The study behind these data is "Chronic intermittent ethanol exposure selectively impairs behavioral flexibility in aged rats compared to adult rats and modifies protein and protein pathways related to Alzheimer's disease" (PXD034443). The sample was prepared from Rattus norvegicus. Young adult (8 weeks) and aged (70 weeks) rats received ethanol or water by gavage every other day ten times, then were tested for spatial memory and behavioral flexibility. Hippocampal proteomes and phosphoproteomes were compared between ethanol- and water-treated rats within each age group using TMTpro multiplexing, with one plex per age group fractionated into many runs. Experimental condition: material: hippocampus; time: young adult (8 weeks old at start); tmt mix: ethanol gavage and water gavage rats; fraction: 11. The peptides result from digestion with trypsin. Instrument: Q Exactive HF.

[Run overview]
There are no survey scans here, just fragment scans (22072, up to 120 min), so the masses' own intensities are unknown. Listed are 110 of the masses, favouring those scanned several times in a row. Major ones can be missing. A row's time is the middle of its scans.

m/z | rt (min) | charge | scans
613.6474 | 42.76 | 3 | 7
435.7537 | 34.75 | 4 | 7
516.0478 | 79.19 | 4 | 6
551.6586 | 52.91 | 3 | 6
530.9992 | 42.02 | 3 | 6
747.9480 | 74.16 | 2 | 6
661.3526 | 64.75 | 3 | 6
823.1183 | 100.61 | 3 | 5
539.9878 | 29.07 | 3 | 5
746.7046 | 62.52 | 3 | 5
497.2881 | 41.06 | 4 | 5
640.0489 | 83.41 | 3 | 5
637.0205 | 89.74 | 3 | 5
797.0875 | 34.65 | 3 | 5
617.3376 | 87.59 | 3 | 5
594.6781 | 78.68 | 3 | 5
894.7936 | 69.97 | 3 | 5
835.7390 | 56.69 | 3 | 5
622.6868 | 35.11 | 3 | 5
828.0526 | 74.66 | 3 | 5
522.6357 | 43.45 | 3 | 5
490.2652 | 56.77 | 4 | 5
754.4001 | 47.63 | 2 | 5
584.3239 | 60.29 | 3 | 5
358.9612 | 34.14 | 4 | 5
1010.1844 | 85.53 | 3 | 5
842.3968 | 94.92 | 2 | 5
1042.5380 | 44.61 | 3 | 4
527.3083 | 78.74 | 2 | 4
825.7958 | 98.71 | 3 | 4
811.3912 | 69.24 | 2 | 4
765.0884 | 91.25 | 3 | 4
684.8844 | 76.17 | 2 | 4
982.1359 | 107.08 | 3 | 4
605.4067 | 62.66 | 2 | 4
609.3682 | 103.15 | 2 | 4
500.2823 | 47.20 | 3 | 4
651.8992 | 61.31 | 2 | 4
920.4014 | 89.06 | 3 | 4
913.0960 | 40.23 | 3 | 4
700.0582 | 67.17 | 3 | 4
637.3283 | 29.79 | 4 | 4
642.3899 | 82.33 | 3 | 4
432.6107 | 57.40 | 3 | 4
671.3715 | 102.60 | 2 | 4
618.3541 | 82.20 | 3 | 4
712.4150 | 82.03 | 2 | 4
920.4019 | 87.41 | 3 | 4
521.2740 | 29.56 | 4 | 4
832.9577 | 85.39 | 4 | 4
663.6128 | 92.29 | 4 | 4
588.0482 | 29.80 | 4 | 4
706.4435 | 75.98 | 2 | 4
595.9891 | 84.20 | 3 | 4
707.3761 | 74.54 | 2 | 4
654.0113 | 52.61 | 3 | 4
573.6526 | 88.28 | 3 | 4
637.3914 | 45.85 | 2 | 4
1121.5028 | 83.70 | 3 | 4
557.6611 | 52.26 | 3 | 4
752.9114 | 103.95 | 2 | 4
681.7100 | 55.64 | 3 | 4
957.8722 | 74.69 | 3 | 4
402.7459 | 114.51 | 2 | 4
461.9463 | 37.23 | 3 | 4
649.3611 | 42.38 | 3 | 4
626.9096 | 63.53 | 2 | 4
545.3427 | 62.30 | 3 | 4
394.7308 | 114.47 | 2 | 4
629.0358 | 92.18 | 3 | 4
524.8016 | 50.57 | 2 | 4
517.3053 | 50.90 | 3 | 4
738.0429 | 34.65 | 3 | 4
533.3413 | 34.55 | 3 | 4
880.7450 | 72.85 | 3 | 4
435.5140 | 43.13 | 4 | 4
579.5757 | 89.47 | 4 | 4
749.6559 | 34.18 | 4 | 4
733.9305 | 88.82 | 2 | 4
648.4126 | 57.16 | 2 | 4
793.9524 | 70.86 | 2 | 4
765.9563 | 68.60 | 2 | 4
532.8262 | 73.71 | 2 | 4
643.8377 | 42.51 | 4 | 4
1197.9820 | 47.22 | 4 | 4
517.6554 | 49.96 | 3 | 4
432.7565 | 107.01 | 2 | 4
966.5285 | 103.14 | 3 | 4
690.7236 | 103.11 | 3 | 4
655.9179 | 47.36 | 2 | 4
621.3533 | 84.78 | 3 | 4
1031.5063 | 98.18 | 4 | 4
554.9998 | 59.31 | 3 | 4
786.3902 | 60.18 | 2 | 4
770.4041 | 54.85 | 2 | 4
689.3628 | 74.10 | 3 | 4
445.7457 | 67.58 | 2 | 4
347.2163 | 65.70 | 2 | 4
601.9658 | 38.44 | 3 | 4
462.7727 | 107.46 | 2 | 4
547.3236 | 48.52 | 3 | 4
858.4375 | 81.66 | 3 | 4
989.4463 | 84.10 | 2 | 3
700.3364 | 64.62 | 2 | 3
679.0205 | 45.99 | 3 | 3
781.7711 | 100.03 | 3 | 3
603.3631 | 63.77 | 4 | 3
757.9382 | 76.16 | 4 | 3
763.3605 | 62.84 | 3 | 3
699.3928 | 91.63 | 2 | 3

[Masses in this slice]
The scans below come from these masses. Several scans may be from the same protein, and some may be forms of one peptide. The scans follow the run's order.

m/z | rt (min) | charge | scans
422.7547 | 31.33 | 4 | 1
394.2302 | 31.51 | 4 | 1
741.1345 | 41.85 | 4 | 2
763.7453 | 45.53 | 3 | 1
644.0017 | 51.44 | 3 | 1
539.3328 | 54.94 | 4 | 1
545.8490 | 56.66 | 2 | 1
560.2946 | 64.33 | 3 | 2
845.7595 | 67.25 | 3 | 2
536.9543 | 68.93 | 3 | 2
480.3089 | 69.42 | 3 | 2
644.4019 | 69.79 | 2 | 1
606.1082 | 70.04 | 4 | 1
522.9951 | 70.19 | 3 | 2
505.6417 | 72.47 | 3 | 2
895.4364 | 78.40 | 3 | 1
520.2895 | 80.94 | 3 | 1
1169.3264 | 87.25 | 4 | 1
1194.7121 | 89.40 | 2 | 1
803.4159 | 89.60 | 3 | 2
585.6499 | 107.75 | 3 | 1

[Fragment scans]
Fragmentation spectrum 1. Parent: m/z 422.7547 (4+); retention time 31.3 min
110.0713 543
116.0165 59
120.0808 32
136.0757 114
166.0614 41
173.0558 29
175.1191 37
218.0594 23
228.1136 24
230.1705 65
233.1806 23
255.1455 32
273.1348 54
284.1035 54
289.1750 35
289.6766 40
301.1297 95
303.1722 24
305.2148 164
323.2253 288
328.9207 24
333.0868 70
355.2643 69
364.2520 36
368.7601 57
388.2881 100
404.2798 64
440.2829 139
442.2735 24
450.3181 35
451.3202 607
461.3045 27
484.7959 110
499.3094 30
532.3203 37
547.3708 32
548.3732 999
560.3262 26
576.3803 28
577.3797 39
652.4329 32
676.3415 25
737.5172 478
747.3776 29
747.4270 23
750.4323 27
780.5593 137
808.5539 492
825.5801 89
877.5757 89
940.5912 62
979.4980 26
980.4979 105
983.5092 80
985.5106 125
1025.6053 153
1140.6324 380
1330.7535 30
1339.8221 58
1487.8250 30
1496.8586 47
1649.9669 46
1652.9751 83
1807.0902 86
Ion assignments:
451.3202,y1
548.3732,y2
737.5172,b1
808.5539,b2
484.7959,b3++
1025.6053,b4
1140.6324,b5
780.5593,a2
940.5912,a3
173.0558,int GD
218.0594,int C(cam)G
333.0868,int C(cam)GD
305.2148,tag ion
Assignment: (tmtpro)-K(tmtpro)AC(cam)GDPK(tmtpro)
Conf.: 0.99

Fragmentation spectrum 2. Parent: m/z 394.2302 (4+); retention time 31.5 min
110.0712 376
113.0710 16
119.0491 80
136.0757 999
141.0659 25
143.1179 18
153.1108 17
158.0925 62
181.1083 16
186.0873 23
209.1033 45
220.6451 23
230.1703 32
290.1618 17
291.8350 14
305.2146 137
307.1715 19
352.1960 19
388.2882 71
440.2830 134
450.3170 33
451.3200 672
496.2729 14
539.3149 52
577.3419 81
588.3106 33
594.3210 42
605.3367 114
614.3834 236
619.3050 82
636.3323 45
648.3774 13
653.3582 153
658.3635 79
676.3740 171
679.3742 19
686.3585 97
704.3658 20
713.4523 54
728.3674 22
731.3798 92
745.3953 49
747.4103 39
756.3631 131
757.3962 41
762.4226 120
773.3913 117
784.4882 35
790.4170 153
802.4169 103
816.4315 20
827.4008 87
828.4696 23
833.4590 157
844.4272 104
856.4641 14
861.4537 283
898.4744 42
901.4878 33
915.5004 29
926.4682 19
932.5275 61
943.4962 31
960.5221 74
Ion assignments:
451.3200,y1
614.3834,y2
713.4523,y3
784.4882,y4
653.3582,b3
790.4170,b4
861.4537,b5
960.5221,b6
636.3323,b3-NH3
773.3913,b4-NH3
844.4272,b5-NH3
943.4962,b6-NH3
762.4226,a4
833.4590,a5
932.5275,a6
181.1083,int HA-CO
209.1033,int HA
110.0712,immonium H
136.0757,immonium Y
305.2146,tag ion
Assignment: (tmtpro)-NAYHAVYK(tmtpro)
Conf.: 0.99

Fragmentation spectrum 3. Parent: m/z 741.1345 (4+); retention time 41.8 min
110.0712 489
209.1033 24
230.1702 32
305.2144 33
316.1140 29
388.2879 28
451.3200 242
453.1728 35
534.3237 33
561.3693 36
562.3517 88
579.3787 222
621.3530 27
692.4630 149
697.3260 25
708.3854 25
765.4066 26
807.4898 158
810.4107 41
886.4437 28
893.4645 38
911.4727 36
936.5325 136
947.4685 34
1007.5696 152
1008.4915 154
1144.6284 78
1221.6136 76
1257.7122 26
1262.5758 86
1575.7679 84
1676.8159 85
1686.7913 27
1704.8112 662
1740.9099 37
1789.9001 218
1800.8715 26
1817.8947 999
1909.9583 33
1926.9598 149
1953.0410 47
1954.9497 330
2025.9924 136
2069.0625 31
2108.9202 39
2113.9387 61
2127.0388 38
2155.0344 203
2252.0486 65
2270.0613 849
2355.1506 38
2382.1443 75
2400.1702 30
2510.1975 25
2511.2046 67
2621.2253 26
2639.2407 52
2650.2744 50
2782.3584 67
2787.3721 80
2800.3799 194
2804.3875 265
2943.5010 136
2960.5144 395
Ion assignments:
451.3200,y1
579.3787,y2
692.4630,y3
807.4898,y4
936.5325,y5
1007.5696,y6
1144.6284,y7
1257.7122,y8
1740.9099,y12
2069.0625,y15
534.3237,b2
621.3530,b3
708.3854,b4
765.4066,b5
893.4645,b6
1008.4915,b7
1221.6136,b9
1575.7679,b12
1704.8112,b13
1817.8947,b14
1954.9497,b15
2025.9924,b16
2155.0344,b17
2270.0613,b18
2511.2046,b20
561.3693,y2-H2O
562.3517,y2-NH3
1686.7913,b13-H2O
1800.8715,b14-NH3
2252.0486,b18-H2O
1676.8159,a13
1789.9001,a14
1926.9598,a15
2127.0388,a17
209.1033,int HA
316.1140,int AED
453.1728,int HAED
110.0712,immonium H
305.2144,tag ion
Assignment: (tmtpro)-TQSSGQDGRPQEELHAEDLQK(tmtpro)
Conf.: 0.99

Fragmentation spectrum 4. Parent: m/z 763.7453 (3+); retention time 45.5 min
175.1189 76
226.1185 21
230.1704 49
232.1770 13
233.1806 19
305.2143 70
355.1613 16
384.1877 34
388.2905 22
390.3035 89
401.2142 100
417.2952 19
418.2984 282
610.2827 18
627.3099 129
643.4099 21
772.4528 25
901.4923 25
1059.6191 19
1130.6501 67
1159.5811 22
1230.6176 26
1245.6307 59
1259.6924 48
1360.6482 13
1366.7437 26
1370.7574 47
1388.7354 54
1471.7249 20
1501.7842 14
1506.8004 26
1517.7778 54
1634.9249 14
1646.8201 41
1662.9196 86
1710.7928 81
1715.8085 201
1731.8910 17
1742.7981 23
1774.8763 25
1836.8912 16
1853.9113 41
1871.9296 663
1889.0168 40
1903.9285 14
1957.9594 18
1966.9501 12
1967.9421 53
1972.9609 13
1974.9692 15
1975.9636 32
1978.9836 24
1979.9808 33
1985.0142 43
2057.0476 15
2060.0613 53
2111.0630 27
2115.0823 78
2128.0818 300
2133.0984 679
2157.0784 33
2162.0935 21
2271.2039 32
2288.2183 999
Ion assignments:
175.1189,y1
401.2142,y3
627.3099,y5
1059.6191,y6
1130.6501,y7
1259.6924,y8
1388.7354,y9
1517.7778,y10
1646.8201,y11
1774.8763,y12
1871.9296,y13
418.2984,b1
643.4099,b3
772.4528,b4
901.4923,b5
1159.5811,b7
1230.6176,b8
1662.9196,b9
1889.0168,b11
384.1877,y3-NH3
610.2827,y5-NH3
1853.9113,y13-H2O
390.3035,a1
1634.9249,a9
355.1613,int PQE
305.2143,tag ion
Assignment: (tmtpro)-LPQEEEEAK(tmtpro)PEPER
Conf.: 0.99

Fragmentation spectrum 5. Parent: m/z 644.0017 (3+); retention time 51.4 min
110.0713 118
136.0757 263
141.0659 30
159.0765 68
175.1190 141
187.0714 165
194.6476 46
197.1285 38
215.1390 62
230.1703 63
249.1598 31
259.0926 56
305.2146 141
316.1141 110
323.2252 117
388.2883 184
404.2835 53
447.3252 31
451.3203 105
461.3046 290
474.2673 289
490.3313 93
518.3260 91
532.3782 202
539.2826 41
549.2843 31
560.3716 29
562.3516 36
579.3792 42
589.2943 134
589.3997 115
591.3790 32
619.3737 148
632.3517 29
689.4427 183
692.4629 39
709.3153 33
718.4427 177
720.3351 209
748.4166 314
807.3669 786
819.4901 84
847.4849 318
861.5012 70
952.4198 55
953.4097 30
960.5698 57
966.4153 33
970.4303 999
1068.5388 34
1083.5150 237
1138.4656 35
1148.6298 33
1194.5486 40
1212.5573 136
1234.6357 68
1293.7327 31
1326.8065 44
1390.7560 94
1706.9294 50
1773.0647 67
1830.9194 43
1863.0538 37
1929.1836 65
Ion assignments:
175.1190,y1
474.2673,y4
589.2943,y5
720.3351,y6
807.3669,y7
970.4303,y8
1083.5150,y9
1212.5573,y10
1830.9194,y13
532.3782,b2
589.3997,b3
718.4427,b4
847.4849,b5
960.5698,b6
952.4198,y8-H2O
953.4097,y8-NH3
1194.5486,y10-H2O
819.4901,a5
159.0765,int GE-CO
187.0714,int GE
259.0926,int EE
316.1141,int GEE
490.3313,int K(tmtpro)G
619.3737,int K(tmtpro)GE
748.4166,int K(tmtpro)GEE
136.0757,immonium Y
305.2146,tag ion
Assignment: VK(tmtpro)GEEIYSMDEGIR
Conf.: 0.99

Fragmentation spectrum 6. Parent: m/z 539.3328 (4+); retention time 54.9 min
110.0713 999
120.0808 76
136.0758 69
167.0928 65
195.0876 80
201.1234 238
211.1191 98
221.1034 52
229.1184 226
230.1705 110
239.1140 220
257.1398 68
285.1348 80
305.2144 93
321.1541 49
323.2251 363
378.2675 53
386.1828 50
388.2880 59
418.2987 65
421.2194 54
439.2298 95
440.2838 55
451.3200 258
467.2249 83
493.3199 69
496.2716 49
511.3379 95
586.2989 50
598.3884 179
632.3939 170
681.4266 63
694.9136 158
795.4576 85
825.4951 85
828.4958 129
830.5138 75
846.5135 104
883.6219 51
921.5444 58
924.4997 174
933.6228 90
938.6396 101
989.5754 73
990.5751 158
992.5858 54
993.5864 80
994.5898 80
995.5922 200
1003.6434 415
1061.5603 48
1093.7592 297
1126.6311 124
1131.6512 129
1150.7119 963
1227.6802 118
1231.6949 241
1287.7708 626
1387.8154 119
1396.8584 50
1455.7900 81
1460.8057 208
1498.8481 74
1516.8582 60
Ion assignments:
451.3200,y1
883.6219,y2
1093.7592,y4
418.2987,b1
632.3939,b3
795.4576,b4
924.4997,b5
1061.5603,b6
110.0713,immonium H
136.0758,immonium Y
305.2144,tag ion
Assignment: (tmtpro)-IVDYEHPLK(tmtpro)K(tmtpro)
Conf.: 0.95

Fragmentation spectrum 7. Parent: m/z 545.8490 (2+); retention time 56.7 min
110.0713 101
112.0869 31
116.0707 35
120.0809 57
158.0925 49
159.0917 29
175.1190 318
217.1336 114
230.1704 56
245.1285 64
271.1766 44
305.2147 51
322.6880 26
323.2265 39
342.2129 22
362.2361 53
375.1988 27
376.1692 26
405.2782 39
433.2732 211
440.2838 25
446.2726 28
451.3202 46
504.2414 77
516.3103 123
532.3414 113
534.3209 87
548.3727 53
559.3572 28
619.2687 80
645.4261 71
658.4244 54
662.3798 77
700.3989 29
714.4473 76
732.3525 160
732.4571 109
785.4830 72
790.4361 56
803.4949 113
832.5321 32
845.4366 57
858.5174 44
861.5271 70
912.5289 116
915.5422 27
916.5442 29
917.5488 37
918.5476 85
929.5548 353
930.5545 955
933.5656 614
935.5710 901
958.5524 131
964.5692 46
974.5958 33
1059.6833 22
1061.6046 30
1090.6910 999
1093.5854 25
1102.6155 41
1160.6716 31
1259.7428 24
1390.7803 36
Ion assignments:
175.1190,y1
446.2726,y4
559.3572,y5
658.4244,y6
433.2732,b1
532.3414,b2
645.4261,b3
732.4571,b4
803.4949,b5
158.0925,y1-NH3
271.1766,y2-NH3
342.2129,y3-NH3
714.4473,b4-H2O
785.4830,b5-H2O
405.2782,a1
1090.6910,precursor
112.0869,immonium R-NH3
305.2147,tag ion
Assignment: (tmtpro)-QVLSALR
Conf.: 0.99
Probably co-isolated: (tmtpro)-GATQQILDEAER (3+, m/z 545.63): y3 375.1988, y4 504.2414, b3 534.3209, y5 619.2687, b4 662.3798, y6 732.3525, b5 790.4361, y7 845.4366

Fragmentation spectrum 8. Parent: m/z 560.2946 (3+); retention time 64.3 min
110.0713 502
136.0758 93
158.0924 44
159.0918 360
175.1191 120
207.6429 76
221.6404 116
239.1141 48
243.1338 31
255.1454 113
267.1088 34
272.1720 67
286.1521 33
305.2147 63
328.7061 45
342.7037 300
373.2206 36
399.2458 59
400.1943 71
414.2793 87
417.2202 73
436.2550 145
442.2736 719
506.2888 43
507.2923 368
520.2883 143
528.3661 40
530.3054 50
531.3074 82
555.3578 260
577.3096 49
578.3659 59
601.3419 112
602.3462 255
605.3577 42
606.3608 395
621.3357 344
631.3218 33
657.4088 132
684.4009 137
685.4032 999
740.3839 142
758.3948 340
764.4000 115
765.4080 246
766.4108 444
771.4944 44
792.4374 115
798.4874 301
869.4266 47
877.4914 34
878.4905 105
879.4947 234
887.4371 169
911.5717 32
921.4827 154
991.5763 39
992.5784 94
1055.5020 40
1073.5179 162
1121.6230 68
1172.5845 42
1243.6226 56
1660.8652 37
Ion assignments:
175.1191,y1
272.1720,y2
373.2206,y3
520.2883,y4
621.3357,y5
758.3948,y6
887.4371,y7
1073.5179,y8
1172.5845,y9
1243.6226,y10
436.2550,b1
507.2923,b2
606.3608,b3
792.4374,b4
921.4827,b5
158.0924,y1-NH3
255.1454,y2-NH3
740.3839,y6-H2O
869.4266,y7-H2O
1055.5020,y8-H2O
578.3659,a3
239.1141,int HT
267.1088,int EH
110.0713,immonium H
159.0918,immonium W
305.2147,tag ion
Assignment: (tmtpro)-MAVWEHTFTPR
Conf.: 0.99

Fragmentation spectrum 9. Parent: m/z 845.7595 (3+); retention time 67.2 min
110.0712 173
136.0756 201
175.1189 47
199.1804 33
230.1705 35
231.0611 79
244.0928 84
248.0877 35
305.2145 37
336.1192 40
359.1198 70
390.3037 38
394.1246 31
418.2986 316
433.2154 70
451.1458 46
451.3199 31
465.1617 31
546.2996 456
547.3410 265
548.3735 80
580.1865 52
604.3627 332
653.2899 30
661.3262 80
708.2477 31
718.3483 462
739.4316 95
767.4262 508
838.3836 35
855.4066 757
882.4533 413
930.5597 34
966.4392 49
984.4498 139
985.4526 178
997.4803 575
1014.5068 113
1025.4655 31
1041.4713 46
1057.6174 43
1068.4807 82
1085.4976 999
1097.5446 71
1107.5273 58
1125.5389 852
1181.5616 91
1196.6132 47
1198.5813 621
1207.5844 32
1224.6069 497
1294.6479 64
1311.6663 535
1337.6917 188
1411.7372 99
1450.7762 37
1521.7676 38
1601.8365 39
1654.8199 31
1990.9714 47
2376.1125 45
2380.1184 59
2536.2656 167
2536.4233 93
Ion assignments:
175.1189,y1
433.2154,y4
546.2996,y5
661.3262,y6
718.3483,y7
855.4066,y8
984.4498,y9
1085.4976,y10
1198.5813,y11
1311.6663,y12
418.2986,b1
547.3410,b2
604.3627,b3
767.4262,b4
882.4533,b5
997.4803,b6
1125.5389,b7
1224.6069,b8
1337.6917,b9
1450.7762,b10
838.3836,y8-NH3
1068.4807,y10-NH3
1181.5616,y11-NH3
1294.6479,y12-NH3
1521.7676,y14-NH3
1107.5273,b7-H2O
1207.5844,b8-NH3
390.3037,a1
739.4316,a4
1097.5446,a7
1196.6132,a8
231.0611,int DD
244.0928,int DQ
336.1192,int GYD
359.1198,int DDQ
394.1246,int YDD
451.1458,int GYDD
465.1617,int EGYD
110.0712,immonium H
136.0756,immonium Y
305.2145,tag ion
Assignment: (tmtpro)-IEGYDDQVLITEHGDLGNSR
Conf.: 0.99

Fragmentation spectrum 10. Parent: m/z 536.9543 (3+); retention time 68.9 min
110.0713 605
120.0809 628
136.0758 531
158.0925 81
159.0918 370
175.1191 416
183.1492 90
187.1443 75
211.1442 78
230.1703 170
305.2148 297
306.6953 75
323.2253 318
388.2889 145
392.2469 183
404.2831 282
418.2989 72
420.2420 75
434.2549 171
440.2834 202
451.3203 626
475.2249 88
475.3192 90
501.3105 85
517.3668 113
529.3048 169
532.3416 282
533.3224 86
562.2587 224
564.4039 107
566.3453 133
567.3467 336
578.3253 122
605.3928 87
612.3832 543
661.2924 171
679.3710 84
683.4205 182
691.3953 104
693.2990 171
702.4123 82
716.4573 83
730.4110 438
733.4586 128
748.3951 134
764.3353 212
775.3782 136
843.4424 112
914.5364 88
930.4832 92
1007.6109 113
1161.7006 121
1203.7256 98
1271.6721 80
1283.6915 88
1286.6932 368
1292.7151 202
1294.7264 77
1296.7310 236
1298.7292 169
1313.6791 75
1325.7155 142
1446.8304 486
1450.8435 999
Ion assignments:
175.1191,y1
612.3832,y5
306.6953,y5++
683.4205,y6
930.4832,y8
392.2469,b1
578.3253,b2
679.3710,b3
158.0925,y1-NH3
748.3951,b4-H2O
159.0918,immonium W
305.2148,tag ion
Assignment: (tmtpro)-SWTSC(cam)APLNIR
Conf.: 0.99

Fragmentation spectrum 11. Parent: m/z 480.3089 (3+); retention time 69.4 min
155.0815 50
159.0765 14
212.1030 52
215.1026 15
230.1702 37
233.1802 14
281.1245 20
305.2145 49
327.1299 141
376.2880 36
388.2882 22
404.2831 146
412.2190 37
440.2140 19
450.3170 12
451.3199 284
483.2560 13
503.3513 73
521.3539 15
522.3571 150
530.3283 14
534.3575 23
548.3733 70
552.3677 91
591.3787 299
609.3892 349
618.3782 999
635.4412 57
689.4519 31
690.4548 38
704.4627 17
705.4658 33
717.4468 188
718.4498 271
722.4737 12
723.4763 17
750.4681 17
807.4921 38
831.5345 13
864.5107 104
Ion assignments:
451.3199,y1
552.3677,y2
609.3892,y3
722.4737,y4
404.2831,b1
503.3513,b2
618.3782,b3
717.4468,b4
534.3575,y2-H2O
591.3787,y3-H2O
704.4627,y4-H2O
376.2880,a1
689.4519,a4
159.0765,int GT
215.1026,int VD
305.2145,tag ion
Assignment: (tmtpro)-VVDVIGTK(tmtpro)
Conf.: 0.99

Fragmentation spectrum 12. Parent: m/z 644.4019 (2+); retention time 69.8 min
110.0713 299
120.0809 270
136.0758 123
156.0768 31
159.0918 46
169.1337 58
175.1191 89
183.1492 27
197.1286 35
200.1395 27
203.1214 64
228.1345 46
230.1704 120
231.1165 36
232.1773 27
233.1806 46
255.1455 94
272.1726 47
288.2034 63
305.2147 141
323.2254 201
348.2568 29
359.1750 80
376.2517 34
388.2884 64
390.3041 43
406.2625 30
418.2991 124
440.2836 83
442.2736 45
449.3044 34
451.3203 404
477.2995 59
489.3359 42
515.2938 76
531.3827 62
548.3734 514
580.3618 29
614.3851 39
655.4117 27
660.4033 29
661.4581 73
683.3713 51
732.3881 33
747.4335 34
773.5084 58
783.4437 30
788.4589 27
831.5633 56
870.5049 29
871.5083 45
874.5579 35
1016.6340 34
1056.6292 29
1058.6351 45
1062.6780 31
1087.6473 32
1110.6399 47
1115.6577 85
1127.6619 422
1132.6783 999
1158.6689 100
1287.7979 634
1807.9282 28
Ion assignments:
175.1191,y1
272.1726,y2
515.2938,y5
870.5049,y8
418.2991,b1
531.3827,b2
773.5084,b4
874.5579,b5
1016.6340,b7
255.1455,y2-NH3
390.3041,a1
1287.7979,precursor
305.2147,tag ion
Assignment: (tmtpro)-LLLETAAPR
Conf.: 0.90

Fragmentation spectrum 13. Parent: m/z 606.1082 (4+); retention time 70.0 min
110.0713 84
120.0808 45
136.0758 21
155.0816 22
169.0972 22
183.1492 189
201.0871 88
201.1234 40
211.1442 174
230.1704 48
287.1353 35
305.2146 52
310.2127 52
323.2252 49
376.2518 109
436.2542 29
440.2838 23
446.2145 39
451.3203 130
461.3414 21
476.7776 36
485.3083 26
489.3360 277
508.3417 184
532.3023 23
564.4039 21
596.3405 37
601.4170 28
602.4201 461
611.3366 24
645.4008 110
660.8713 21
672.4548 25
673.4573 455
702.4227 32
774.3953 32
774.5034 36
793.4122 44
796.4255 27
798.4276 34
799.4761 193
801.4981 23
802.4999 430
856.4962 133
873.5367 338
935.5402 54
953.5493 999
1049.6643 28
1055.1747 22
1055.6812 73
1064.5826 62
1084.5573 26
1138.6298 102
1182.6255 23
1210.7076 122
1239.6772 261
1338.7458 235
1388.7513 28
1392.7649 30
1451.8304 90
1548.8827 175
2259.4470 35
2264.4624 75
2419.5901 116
Ion assignments:
451.3203,y1
508.3417,y2
645.4008,y3
702.4227,y4
799.4761,y5
856.4962,y6
953.5493,y7
1138.6298,y9
1239.6772,y10
1338.7458,y11
1451.8304,y12
1548.8827,y13
376.2518,b1
489.3360,b2
602.4201,b3
673.4573,b4
802.4999,b5
873.5367,b6
1064.5826,y8-NH3
611.3366,y10-H2O++
660.8713,y11-H2O++
461.3414,a2
774.5034,a5
155.0816,int PG
169.0972,int AP
183.1492,int PL-CO
201.0871,int AE
201.1234,int VT
211.1442,int PL
287.1353,int TGQ
310.2127,int PLV
446.2145,int PGPGH
596.3405,int PLVTGQ
110.0713,immonium H
305.2146,tag ion
Assignment: (tmtpro)-AILAEAPLVTGQPGPGHGK(tmtpro)
Conf.: 0.99

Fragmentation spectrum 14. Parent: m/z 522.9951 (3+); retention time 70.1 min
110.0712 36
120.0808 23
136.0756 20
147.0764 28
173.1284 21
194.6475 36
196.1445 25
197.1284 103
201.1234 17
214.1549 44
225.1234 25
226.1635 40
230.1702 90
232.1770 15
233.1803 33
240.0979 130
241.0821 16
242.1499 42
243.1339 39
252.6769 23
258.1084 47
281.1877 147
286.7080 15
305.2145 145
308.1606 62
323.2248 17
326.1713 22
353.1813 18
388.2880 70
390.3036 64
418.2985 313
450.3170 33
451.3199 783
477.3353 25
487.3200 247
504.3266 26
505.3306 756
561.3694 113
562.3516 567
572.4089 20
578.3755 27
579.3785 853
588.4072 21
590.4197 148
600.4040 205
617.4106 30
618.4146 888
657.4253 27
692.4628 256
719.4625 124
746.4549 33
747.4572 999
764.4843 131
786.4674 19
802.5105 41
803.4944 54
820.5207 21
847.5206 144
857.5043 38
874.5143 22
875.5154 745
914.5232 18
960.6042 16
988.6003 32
Ion assignments:
451.3199,y1
226.1635,y1++
579.3785,y2
692.4628,y3
820.5207,y4
418.2985,b1
505.3306,b2
618.4146,b3
747.4572,b4
875.5154,b5
988.6003,b6
561.3694,y2-H2O
562.3516,y2-NH3
802.5105,y4-H2O
803.4944,y4-NH3
487.3200,b2-H2O
600.4040,b3-H2O
857.5043,b5-H2O
390.3036,a1
477.3353,a2
590.4197,a3
719.4625,a4
847.5206,a5
960.6042,a6
173.1284,int SL-CO
201.1234,int SL
214.1549,int QI-CO
225.1234,int LE-H2O
240.0979,int EQ-H2O
242.1499,int QI
243.1339,int LE
258.1084,int EQ
305.2145,tag ion
Assignment: (tmtpro)-LSLEQIQK(tmtpro)
Conf.: 0.99

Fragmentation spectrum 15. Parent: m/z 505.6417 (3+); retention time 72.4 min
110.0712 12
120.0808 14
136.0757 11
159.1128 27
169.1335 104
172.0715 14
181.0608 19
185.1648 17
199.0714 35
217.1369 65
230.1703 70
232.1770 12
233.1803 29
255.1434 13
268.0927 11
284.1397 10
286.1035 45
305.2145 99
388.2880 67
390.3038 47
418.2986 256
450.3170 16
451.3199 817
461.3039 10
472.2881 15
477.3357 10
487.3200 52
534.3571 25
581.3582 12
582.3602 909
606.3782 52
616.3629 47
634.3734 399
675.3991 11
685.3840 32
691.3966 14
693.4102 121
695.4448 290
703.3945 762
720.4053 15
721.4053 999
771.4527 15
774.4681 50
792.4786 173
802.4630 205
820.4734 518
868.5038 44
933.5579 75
Ion assignments:
451.3199,y1
582.3602,y2
695.4448,y3
418.2986,b1
634.3734,b3
721.4053,b4
820.4734,b5
933.5579,b6
487.3200,b2-H2O
616.3629,b3-H2O
703.3945,b4-H2O
802.4630,b5-H2O
390.3038,a1
477.3357,a2
606.3782,a3
693.4102,a4
792.4786,a5
305.2145,tag ion
Assignment: (tmtpro)-LSESVLMK(tmtpro)
Conf.: 0.99

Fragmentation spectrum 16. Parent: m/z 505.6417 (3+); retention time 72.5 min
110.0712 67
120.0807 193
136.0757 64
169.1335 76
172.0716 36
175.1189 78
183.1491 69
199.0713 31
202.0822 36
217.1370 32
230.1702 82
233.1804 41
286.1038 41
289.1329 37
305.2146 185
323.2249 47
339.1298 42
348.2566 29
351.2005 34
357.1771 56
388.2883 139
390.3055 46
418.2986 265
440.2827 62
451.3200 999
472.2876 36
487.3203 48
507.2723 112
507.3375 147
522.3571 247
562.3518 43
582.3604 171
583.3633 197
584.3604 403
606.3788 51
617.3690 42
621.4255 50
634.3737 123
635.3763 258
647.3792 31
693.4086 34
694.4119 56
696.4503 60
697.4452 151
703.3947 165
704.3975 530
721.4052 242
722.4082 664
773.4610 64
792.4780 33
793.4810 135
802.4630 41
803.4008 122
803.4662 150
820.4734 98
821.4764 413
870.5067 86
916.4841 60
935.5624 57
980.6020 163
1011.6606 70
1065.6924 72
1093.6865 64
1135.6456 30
Same precursor as scan 15 and at about the same time. The peaks in common include that scan's b1, b3, b4, b5, y1 and y2.
Ion assignments:
451.3200,y1
582.3604,y2
418.2986,b1
634.3737,b3
721.4052,b4
820.4734,b5
487.3203,b2-H2O
703.3947,b4-H2O
802.4630,b5-H2O
390.3055,a1
606.3788,a3
693.4086,a4
792.4780,a5
305.2146,tag ion
Assignment: (tmtpro)-LSESVLMK(tmtpro)
Conf.: 0.99

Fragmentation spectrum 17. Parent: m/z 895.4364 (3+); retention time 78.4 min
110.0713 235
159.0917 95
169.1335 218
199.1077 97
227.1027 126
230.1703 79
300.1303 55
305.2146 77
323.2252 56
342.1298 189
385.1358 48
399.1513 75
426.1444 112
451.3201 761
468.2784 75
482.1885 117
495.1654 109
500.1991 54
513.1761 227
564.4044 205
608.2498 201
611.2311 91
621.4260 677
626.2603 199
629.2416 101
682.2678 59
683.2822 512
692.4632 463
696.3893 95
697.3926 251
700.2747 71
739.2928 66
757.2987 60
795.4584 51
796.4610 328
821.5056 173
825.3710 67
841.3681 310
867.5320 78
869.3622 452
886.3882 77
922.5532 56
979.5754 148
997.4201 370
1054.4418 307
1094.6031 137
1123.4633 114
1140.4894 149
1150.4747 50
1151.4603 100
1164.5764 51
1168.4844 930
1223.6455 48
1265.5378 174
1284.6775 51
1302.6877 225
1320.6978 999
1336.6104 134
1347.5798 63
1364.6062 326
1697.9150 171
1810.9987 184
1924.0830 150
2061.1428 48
Ion assignments:
451.3201,y1
564.4044,y2
621.4260,y3
692.4632,y4
821.5056,y5
922.5532,y6
979.5754,y7
1094.6031,y8
1223.6455,y9
1320.6978,y10
426.1444,b3
513.1761,b4
626.2603,b5
683.2822,b6
869.3622,b7
997.4201,b8
1054.4418,b9
1168.4844,b10
1265.5378,b11
1364.6062,b12
1302.6877,y10-H2O
495.1654,b4-H2O
608.2498,b5-H2O
1150.4747,b10-H2O
1151.4603,b10-NH3
1347.5798,b12-NH3
841.3681,a7
1140.4894,a10
1336.6104,a12
199.1077,int PE-CO
227.1027,int PE
300.1303,int QGN
342.1298,int PED
399.1513,int PEDG
500.1991,int PEDGT
629.2416,int PEDGTE
110.0713,immonium H
159.0917,immonium W
305.2146,tag ion
Assignment: (ac)-MDHSLGWQGNPVPEDGTEAGIK(tmtpro)
Conf.: 0.99

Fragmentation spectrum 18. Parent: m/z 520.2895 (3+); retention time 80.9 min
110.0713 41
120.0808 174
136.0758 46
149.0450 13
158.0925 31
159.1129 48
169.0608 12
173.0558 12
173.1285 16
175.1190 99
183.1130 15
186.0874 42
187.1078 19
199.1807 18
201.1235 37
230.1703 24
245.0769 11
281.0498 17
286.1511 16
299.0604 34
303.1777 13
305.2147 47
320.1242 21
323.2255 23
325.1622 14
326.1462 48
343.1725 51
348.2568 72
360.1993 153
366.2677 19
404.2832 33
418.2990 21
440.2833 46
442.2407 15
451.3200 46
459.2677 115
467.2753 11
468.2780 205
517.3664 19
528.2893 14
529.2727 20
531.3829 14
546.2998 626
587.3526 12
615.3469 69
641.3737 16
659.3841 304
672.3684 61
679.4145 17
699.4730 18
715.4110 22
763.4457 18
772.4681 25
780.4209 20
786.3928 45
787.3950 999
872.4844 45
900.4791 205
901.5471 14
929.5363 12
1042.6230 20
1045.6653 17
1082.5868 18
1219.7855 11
Ion assignments:
175.1190,y1
303.1777,y2
360.1993,y3
459.2677,y4
546.2998,y5
659.3841,y6
772.4681,y7
468.2780,b1
615.3469,b2
672.3684,b3
787.3950,b4
900.4791,b5
158.0925,y1-NH3
286.1511,y2-NH3
343.1725,y3-NH3
442.2407,y4-NH3
528.2893,y5-H2O
529.2727,y5-NH3
641.3737,y6-H2O
1082.5868,b7-H2O
440.2833,a1
587.3526,a2
872.4844,a5
159.1129,int SV-CO
173.0558,int GD
173.1285,int IS-CO
183.1130,int IS-H2O
186.0874,int GQ
187.1078,int SV
201.1235,int IS
320.1242,int FGD
120.0808,immonium F
136.0758,immonium Y
305.2147,tag ion
Assignment: (tmtpro)-YFGDIISVGQR
Conf.: 0.99

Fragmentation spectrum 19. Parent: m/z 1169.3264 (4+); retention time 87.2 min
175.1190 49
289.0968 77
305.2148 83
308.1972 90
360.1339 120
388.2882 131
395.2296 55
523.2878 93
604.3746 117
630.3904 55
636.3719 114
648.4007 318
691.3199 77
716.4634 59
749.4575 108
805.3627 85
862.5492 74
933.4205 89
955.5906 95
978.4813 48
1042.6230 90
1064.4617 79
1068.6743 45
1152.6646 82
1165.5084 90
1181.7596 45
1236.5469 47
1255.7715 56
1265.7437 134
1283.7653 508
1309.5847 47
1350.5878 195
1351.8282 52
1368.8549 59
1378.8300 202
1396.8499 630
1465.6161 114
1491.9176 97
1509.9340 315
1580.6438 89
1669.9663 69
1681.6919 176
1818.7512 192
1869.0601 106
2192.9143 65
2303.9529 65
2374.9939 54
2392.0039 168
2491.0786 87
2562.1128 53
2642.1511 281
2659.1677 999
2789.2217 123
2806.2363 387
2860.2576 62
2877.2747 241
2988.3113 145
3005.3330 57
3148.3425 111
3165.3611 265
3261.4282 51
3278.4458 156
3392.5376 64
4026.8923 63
Ion assignments:
175.1190,y1
691.3199,y6
805.3627,y7
933.4205,y8
1064.4617,y9
1165.5084,y10
1236.5469,y11
1350.5878,y12
1465.6161,y13
1580.6438,y14
1681.6919,y15
1818.7512,y16
2192.9143,y19
2392.0039,y21
2491.0786,y22
2562.1128,y23
2659.1677,y24
2806.2363,y25
2877.2747,y26
3005.3330,y27
3165.3611,y28
3278.4458,y29
4026.8923,y36
648.4007,b3
955.5906,b6
1042.6230,b7
1283.7653,b9
1396.8499,b10
1509.9340,b11
1669.9663,b12
1869.0601,b14
2303.9529,y20-NH3
2374.9939,y21-NH3
2642.1511,y24-NH3
2789.2217,y25-NH3
2860.2576,y26-NH3
2988.3113,y27-NH3
3148.3425,y28-NH3
3261.4282,y29-NH3
630.3904,b3-H2O
1152.6646,b8-H2O
1265.7437,b9-H2O
1378.8300,b10-H2O
1491.9176,b11-H2O
1255.7715,a9
1368.8549,a10
289.0968,int C(cam)Q
308.1972,int PPL
360.1339,int C(cam)QA
395.2296,int PPLS
523.2878,int PPLSQ
636.3719,int PPLSQL
305.2148,tag ion
Assignment: NTK(tmtpro)PPLSQLLIC(cam)QAFPAVAQC(cam)TLHTDDNATMQNGGEC(cam)LR
Conf.: 0.99

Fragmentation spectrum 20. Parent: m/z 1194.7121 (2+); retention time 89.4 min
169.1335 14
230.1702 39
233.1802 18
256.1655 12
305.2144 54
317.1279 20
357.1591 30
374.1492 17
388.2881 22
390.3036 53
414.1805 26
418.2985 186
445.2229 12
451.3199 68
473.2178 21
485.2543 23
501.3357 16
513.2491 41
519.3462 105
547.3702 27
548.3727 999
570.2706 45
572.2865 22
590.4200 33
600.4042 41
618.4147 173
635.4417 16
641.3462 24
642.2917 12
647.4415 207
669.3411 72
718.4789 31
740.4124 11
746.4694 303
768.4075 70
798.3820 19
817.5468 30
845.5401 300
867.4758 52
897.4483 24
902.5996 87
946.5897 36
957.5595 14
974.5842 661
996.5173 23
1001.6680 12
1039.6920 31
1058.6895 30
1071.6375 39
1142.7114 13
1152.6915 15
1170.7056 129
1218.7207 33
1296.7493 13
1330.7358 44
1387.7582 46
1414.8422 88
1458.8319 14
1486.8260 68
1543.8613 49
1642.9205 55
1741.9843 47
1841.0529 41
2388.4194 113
Ion assignments:
451.3199,y1
548.3727,y2
647.4415,y3
902.5996,y6
1001.6680,y7
1058.6895,y8
1218.7207,y9
1414.8422,y11
418.2985,b1
519.3462,b2
618.4147,b3
746.4694,b4
845.5401,b5
974.5842,b6
1071.6375,b7
1170.7056,b8
1330.7358,b9
1387.7582,b10
1486.8260,b11
1543.8613,b12
1642.9205,b13
1741.9843,b14
1841.0529,b15
501.3357,b2-H2O
600.4042,b3-H2O
957.5595,b6-NH3
1152.6915,b8-H2O
390.3036,a1
590.4200,a3
718.4789,a4
817.5468,a5
946.5897,a6
1142.7114,a8
1458.8319,a11
2388.4194,precursor
256.1655,int VGV
317.1279,int VC(cam)G
357.1591,int PVC(cam)
374.1492,int C(cam)GVG
414.1805,int PVC(cam)G
513.2491,int PVC(cam)GV
570.2706,int PVC(cam)GVG
305.2144,tag ion
Assignment: (tmtpro)-ITVQVEPVC(cam)GVGVVVPK(tmtpro)
Conf.: 0.99

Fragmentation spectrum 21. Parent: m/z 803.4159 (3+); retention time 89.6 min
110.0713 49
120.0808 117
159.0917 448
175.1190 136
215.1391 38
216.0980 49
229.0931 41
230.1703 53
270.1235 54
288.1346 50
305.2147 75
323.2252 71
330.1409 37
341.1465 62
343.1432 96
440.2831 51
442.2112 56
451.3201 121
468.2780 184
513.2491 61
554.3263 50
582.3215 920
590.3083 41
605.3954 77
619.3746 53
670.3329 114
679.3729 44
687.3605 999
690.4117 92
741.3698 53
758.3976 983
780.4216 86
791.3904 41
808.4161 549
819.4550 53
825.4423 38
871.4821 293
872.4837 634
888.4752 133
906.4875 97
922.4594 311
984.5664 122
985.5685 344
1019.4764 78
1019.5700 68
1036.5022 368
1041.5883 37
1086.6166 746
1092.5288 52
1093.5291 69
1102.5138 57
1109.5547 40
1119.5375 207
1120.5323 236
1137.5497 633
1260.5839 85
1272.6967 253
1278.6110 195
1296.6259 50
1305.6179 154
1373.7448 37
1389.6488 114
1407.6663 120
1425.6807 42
Ion assignments:
175.1190,y1
590.3083,y5
687.3605,y6
758.3976,y7
871.4821,y8
984.5664,y9
468.2780,b1
582.3215,b2
679.3729,b3
808.4161,b4
922.4594,b5
1036.5022,b6
1137.5497,b7
670.3329,y6-NH3
741.3698,y7-NH3
791.3904,b4-NH3
1019.4764,b6-NH3
1119.5375,b7-H2O
1120.5323,b7-NH3
1305.6179,b8-H2O
440.2831,a1
554.3263,a2
780.4216,a4
1109.5547,a7
215.1391,int TL
216.0980,int NT
229.0931,int NN
270.1235,int TW-H2O
288.1346,int TW
330.1409,int NNT
341.1465,int NPE
343.1432,int PMN
442.2112,int PMNV
513.2491,int PMNVA
159.0917,immonium W
305.2147,tag ion
Assignment: (tmtpro)-YNPENNTWTLIAPMNVAR
Conf.: 0.99

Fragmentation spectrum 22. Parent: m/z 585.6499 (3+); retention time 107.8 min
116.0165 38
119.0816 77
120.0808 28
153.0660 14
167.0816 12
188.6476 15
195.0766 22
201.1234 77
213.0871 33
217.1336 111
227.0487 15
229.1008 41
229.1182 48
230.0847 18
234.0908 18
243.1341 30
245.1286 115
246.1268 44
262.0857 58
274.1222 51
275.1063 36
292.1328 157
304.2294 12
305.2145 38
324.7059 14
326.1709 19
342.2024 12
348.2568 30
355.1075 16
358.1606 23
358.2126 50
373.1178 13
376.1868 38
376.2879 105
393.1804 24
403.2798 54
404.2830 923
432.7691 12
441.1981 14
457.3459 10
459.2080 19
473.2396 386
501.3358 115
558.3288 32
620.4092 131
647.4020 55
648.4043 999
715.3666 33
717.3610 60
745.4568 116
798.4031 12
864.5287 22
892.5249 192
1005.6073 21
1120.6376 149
Ion assignments:
292.1328,y2
393.1804,y3
404.2830,b1
501.3358,b2
648.4043,b3
745.4568,b4
892.5249,b5
1005.6073,b6
1120.6376,b7
274.1222,y2-H2O
376.2879,a1
620.4092,a3
864.5287,a5
201.1234,int LD-CO
217.1336,int PF-CO
229.1182,int LD
234.0908,int TC(cam)-CO
243.1341,int IE
245.1286,int PF
262.0857,int TC(cam)
342.2024,int LDI
358.1606,int DIE
358.2126,int PFL
376.1868,int FLD
459.2080,int DIET
473.2396,int PFLD
715.3666,int PFLDIE
717.3610,int PFPFLD
120.0808,immonium F
305.2145,tag ion
Assignment: (tmtpro)-VPFPFLDIETC(cam)I
Conf.: 0.99

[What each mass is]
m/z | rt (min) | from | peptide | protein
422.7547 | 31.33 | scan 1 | (tmtpro)-K(tmtpro)AC(cam)GDPK(tmtpro) | Nckap1
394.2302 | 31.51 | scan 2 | (tmtpro)-NAYHAVYK(tmtpro) | Nckap1
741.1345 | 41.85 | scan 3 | (tmtpro)-TQSSGQDGRPQEELHAEDLQK(tmtpro) | Pip5k1c
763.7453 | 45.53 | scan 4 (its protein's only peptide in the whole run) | (tmtpro)-LPQEEEEAK(tmtpro)PEPER | Prpf40b (rests on one peptide)
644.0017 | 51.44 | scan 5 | VK(tmtpro)GEEIYSMDEGIR | Ipo9
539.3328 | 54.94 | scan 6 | (tmtpro)-IVDYEHPLK(tmtpro)K(tmtpro) | Nckap1
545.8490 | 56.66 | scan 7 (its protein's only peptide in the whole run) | (tmtpro)-QVLSALR | Armc6 (rests on one peptide)
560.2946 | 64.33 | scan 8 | (tmtpro)-MAVWEHTFTPR | Nckap1
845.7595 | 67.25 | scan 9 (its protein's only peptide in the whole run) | (tmtpro)-IEGYDDQVLITEHGDLGNSR | Capza1 (rests on one peptide)
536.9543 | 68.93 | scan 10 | (tmtpro)-SWTSC(cam)APLNIR | Ivns1abp
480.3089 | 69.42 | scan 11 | (tmtpro)-VVDVIGTK(tmtpro) | Prkar2b
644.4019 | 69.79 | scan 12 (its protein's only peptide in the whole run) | (tmtpro)-LLLETAAPR | Axin1 (rests on one peptide)
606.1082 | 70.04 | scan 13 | (tmtpro)-AILAEAPLVTGQPGPGHGK(tmtpro) | Pip5k1c
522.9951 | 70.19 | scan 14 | (tmtpro)-LSLEQIQK(tmtpro) | Brsk1
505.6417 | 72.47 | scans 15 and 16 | (tmtpro)-LSESVLMK(tmtpro) | Brsk1 (or a close relative)
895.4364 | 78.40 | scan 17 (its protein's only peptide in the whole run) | (ac)-MDHSLGWQGNPVPEDGTEAGIK(tmtpro) | Septin4 (rests on one peptide)
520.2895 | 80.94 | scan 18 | (tmtpro)-YFGDIISVGQR | Isoc1
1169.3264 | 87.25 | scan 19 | NTK(tmtpro)PPLSQLLIC(cam)QAFPAVAQC(cam)TLHTDDNATMQNGGEC(cam)LR | Ipo9
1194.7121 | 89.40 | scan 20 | (tmtpro)-ITVQVEPVC(cam)GVGVVVPK(tmtpro) | Pip5k1c
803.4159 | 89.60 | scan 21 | (tmtpro)-YNPENNTWTLIAPMNVAR | Ivns1abp
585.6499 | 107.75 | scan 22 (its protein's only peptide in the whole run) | (tmtpro)-VPFPFLDIETC(cam)I | Amino acid transporter (Q91ZA9) (rests on one peptide)

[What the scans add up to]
- Scans 1, 2, 6 and 8: 4 peptides of Nck-associated protein 1 (Nckap1, P55161). These scans cover residues 36-42, 182-191, 695-705 and 1114-1121 of its 1128 residues.
- Scans 3, 13 and 20: 3 peptides of Phosphatidylinositol 4-phosphate 5-kinase type-1 gamma (Pip5k1c, Q5I6B8). These scans cover residues 38-56 and 552-589 of its 688 residues.
- Scans 5 and 19: 2 peptides of Importin 9 (Ipo9, D4A857). These scans cover residues 680-718 and 883-896 of its 1041 residues.
- Scans 10 and 21: 2 peptides of Influenza virus NS1A binding protein (Predicted), isoform CRA_b (Ivns1abp, A6ICS0). These scans cover residues 491-501 and 532-549 of its 642 residues.
- Scans 14, 15 and 16: 2 peptides of Serine/threonine-protein kinase BRSK1 (Brsk1, B2DD29). These scans cover residues 70-77 and 274-281 of its 778 residues. 1 of the peptides could also come from a close relative.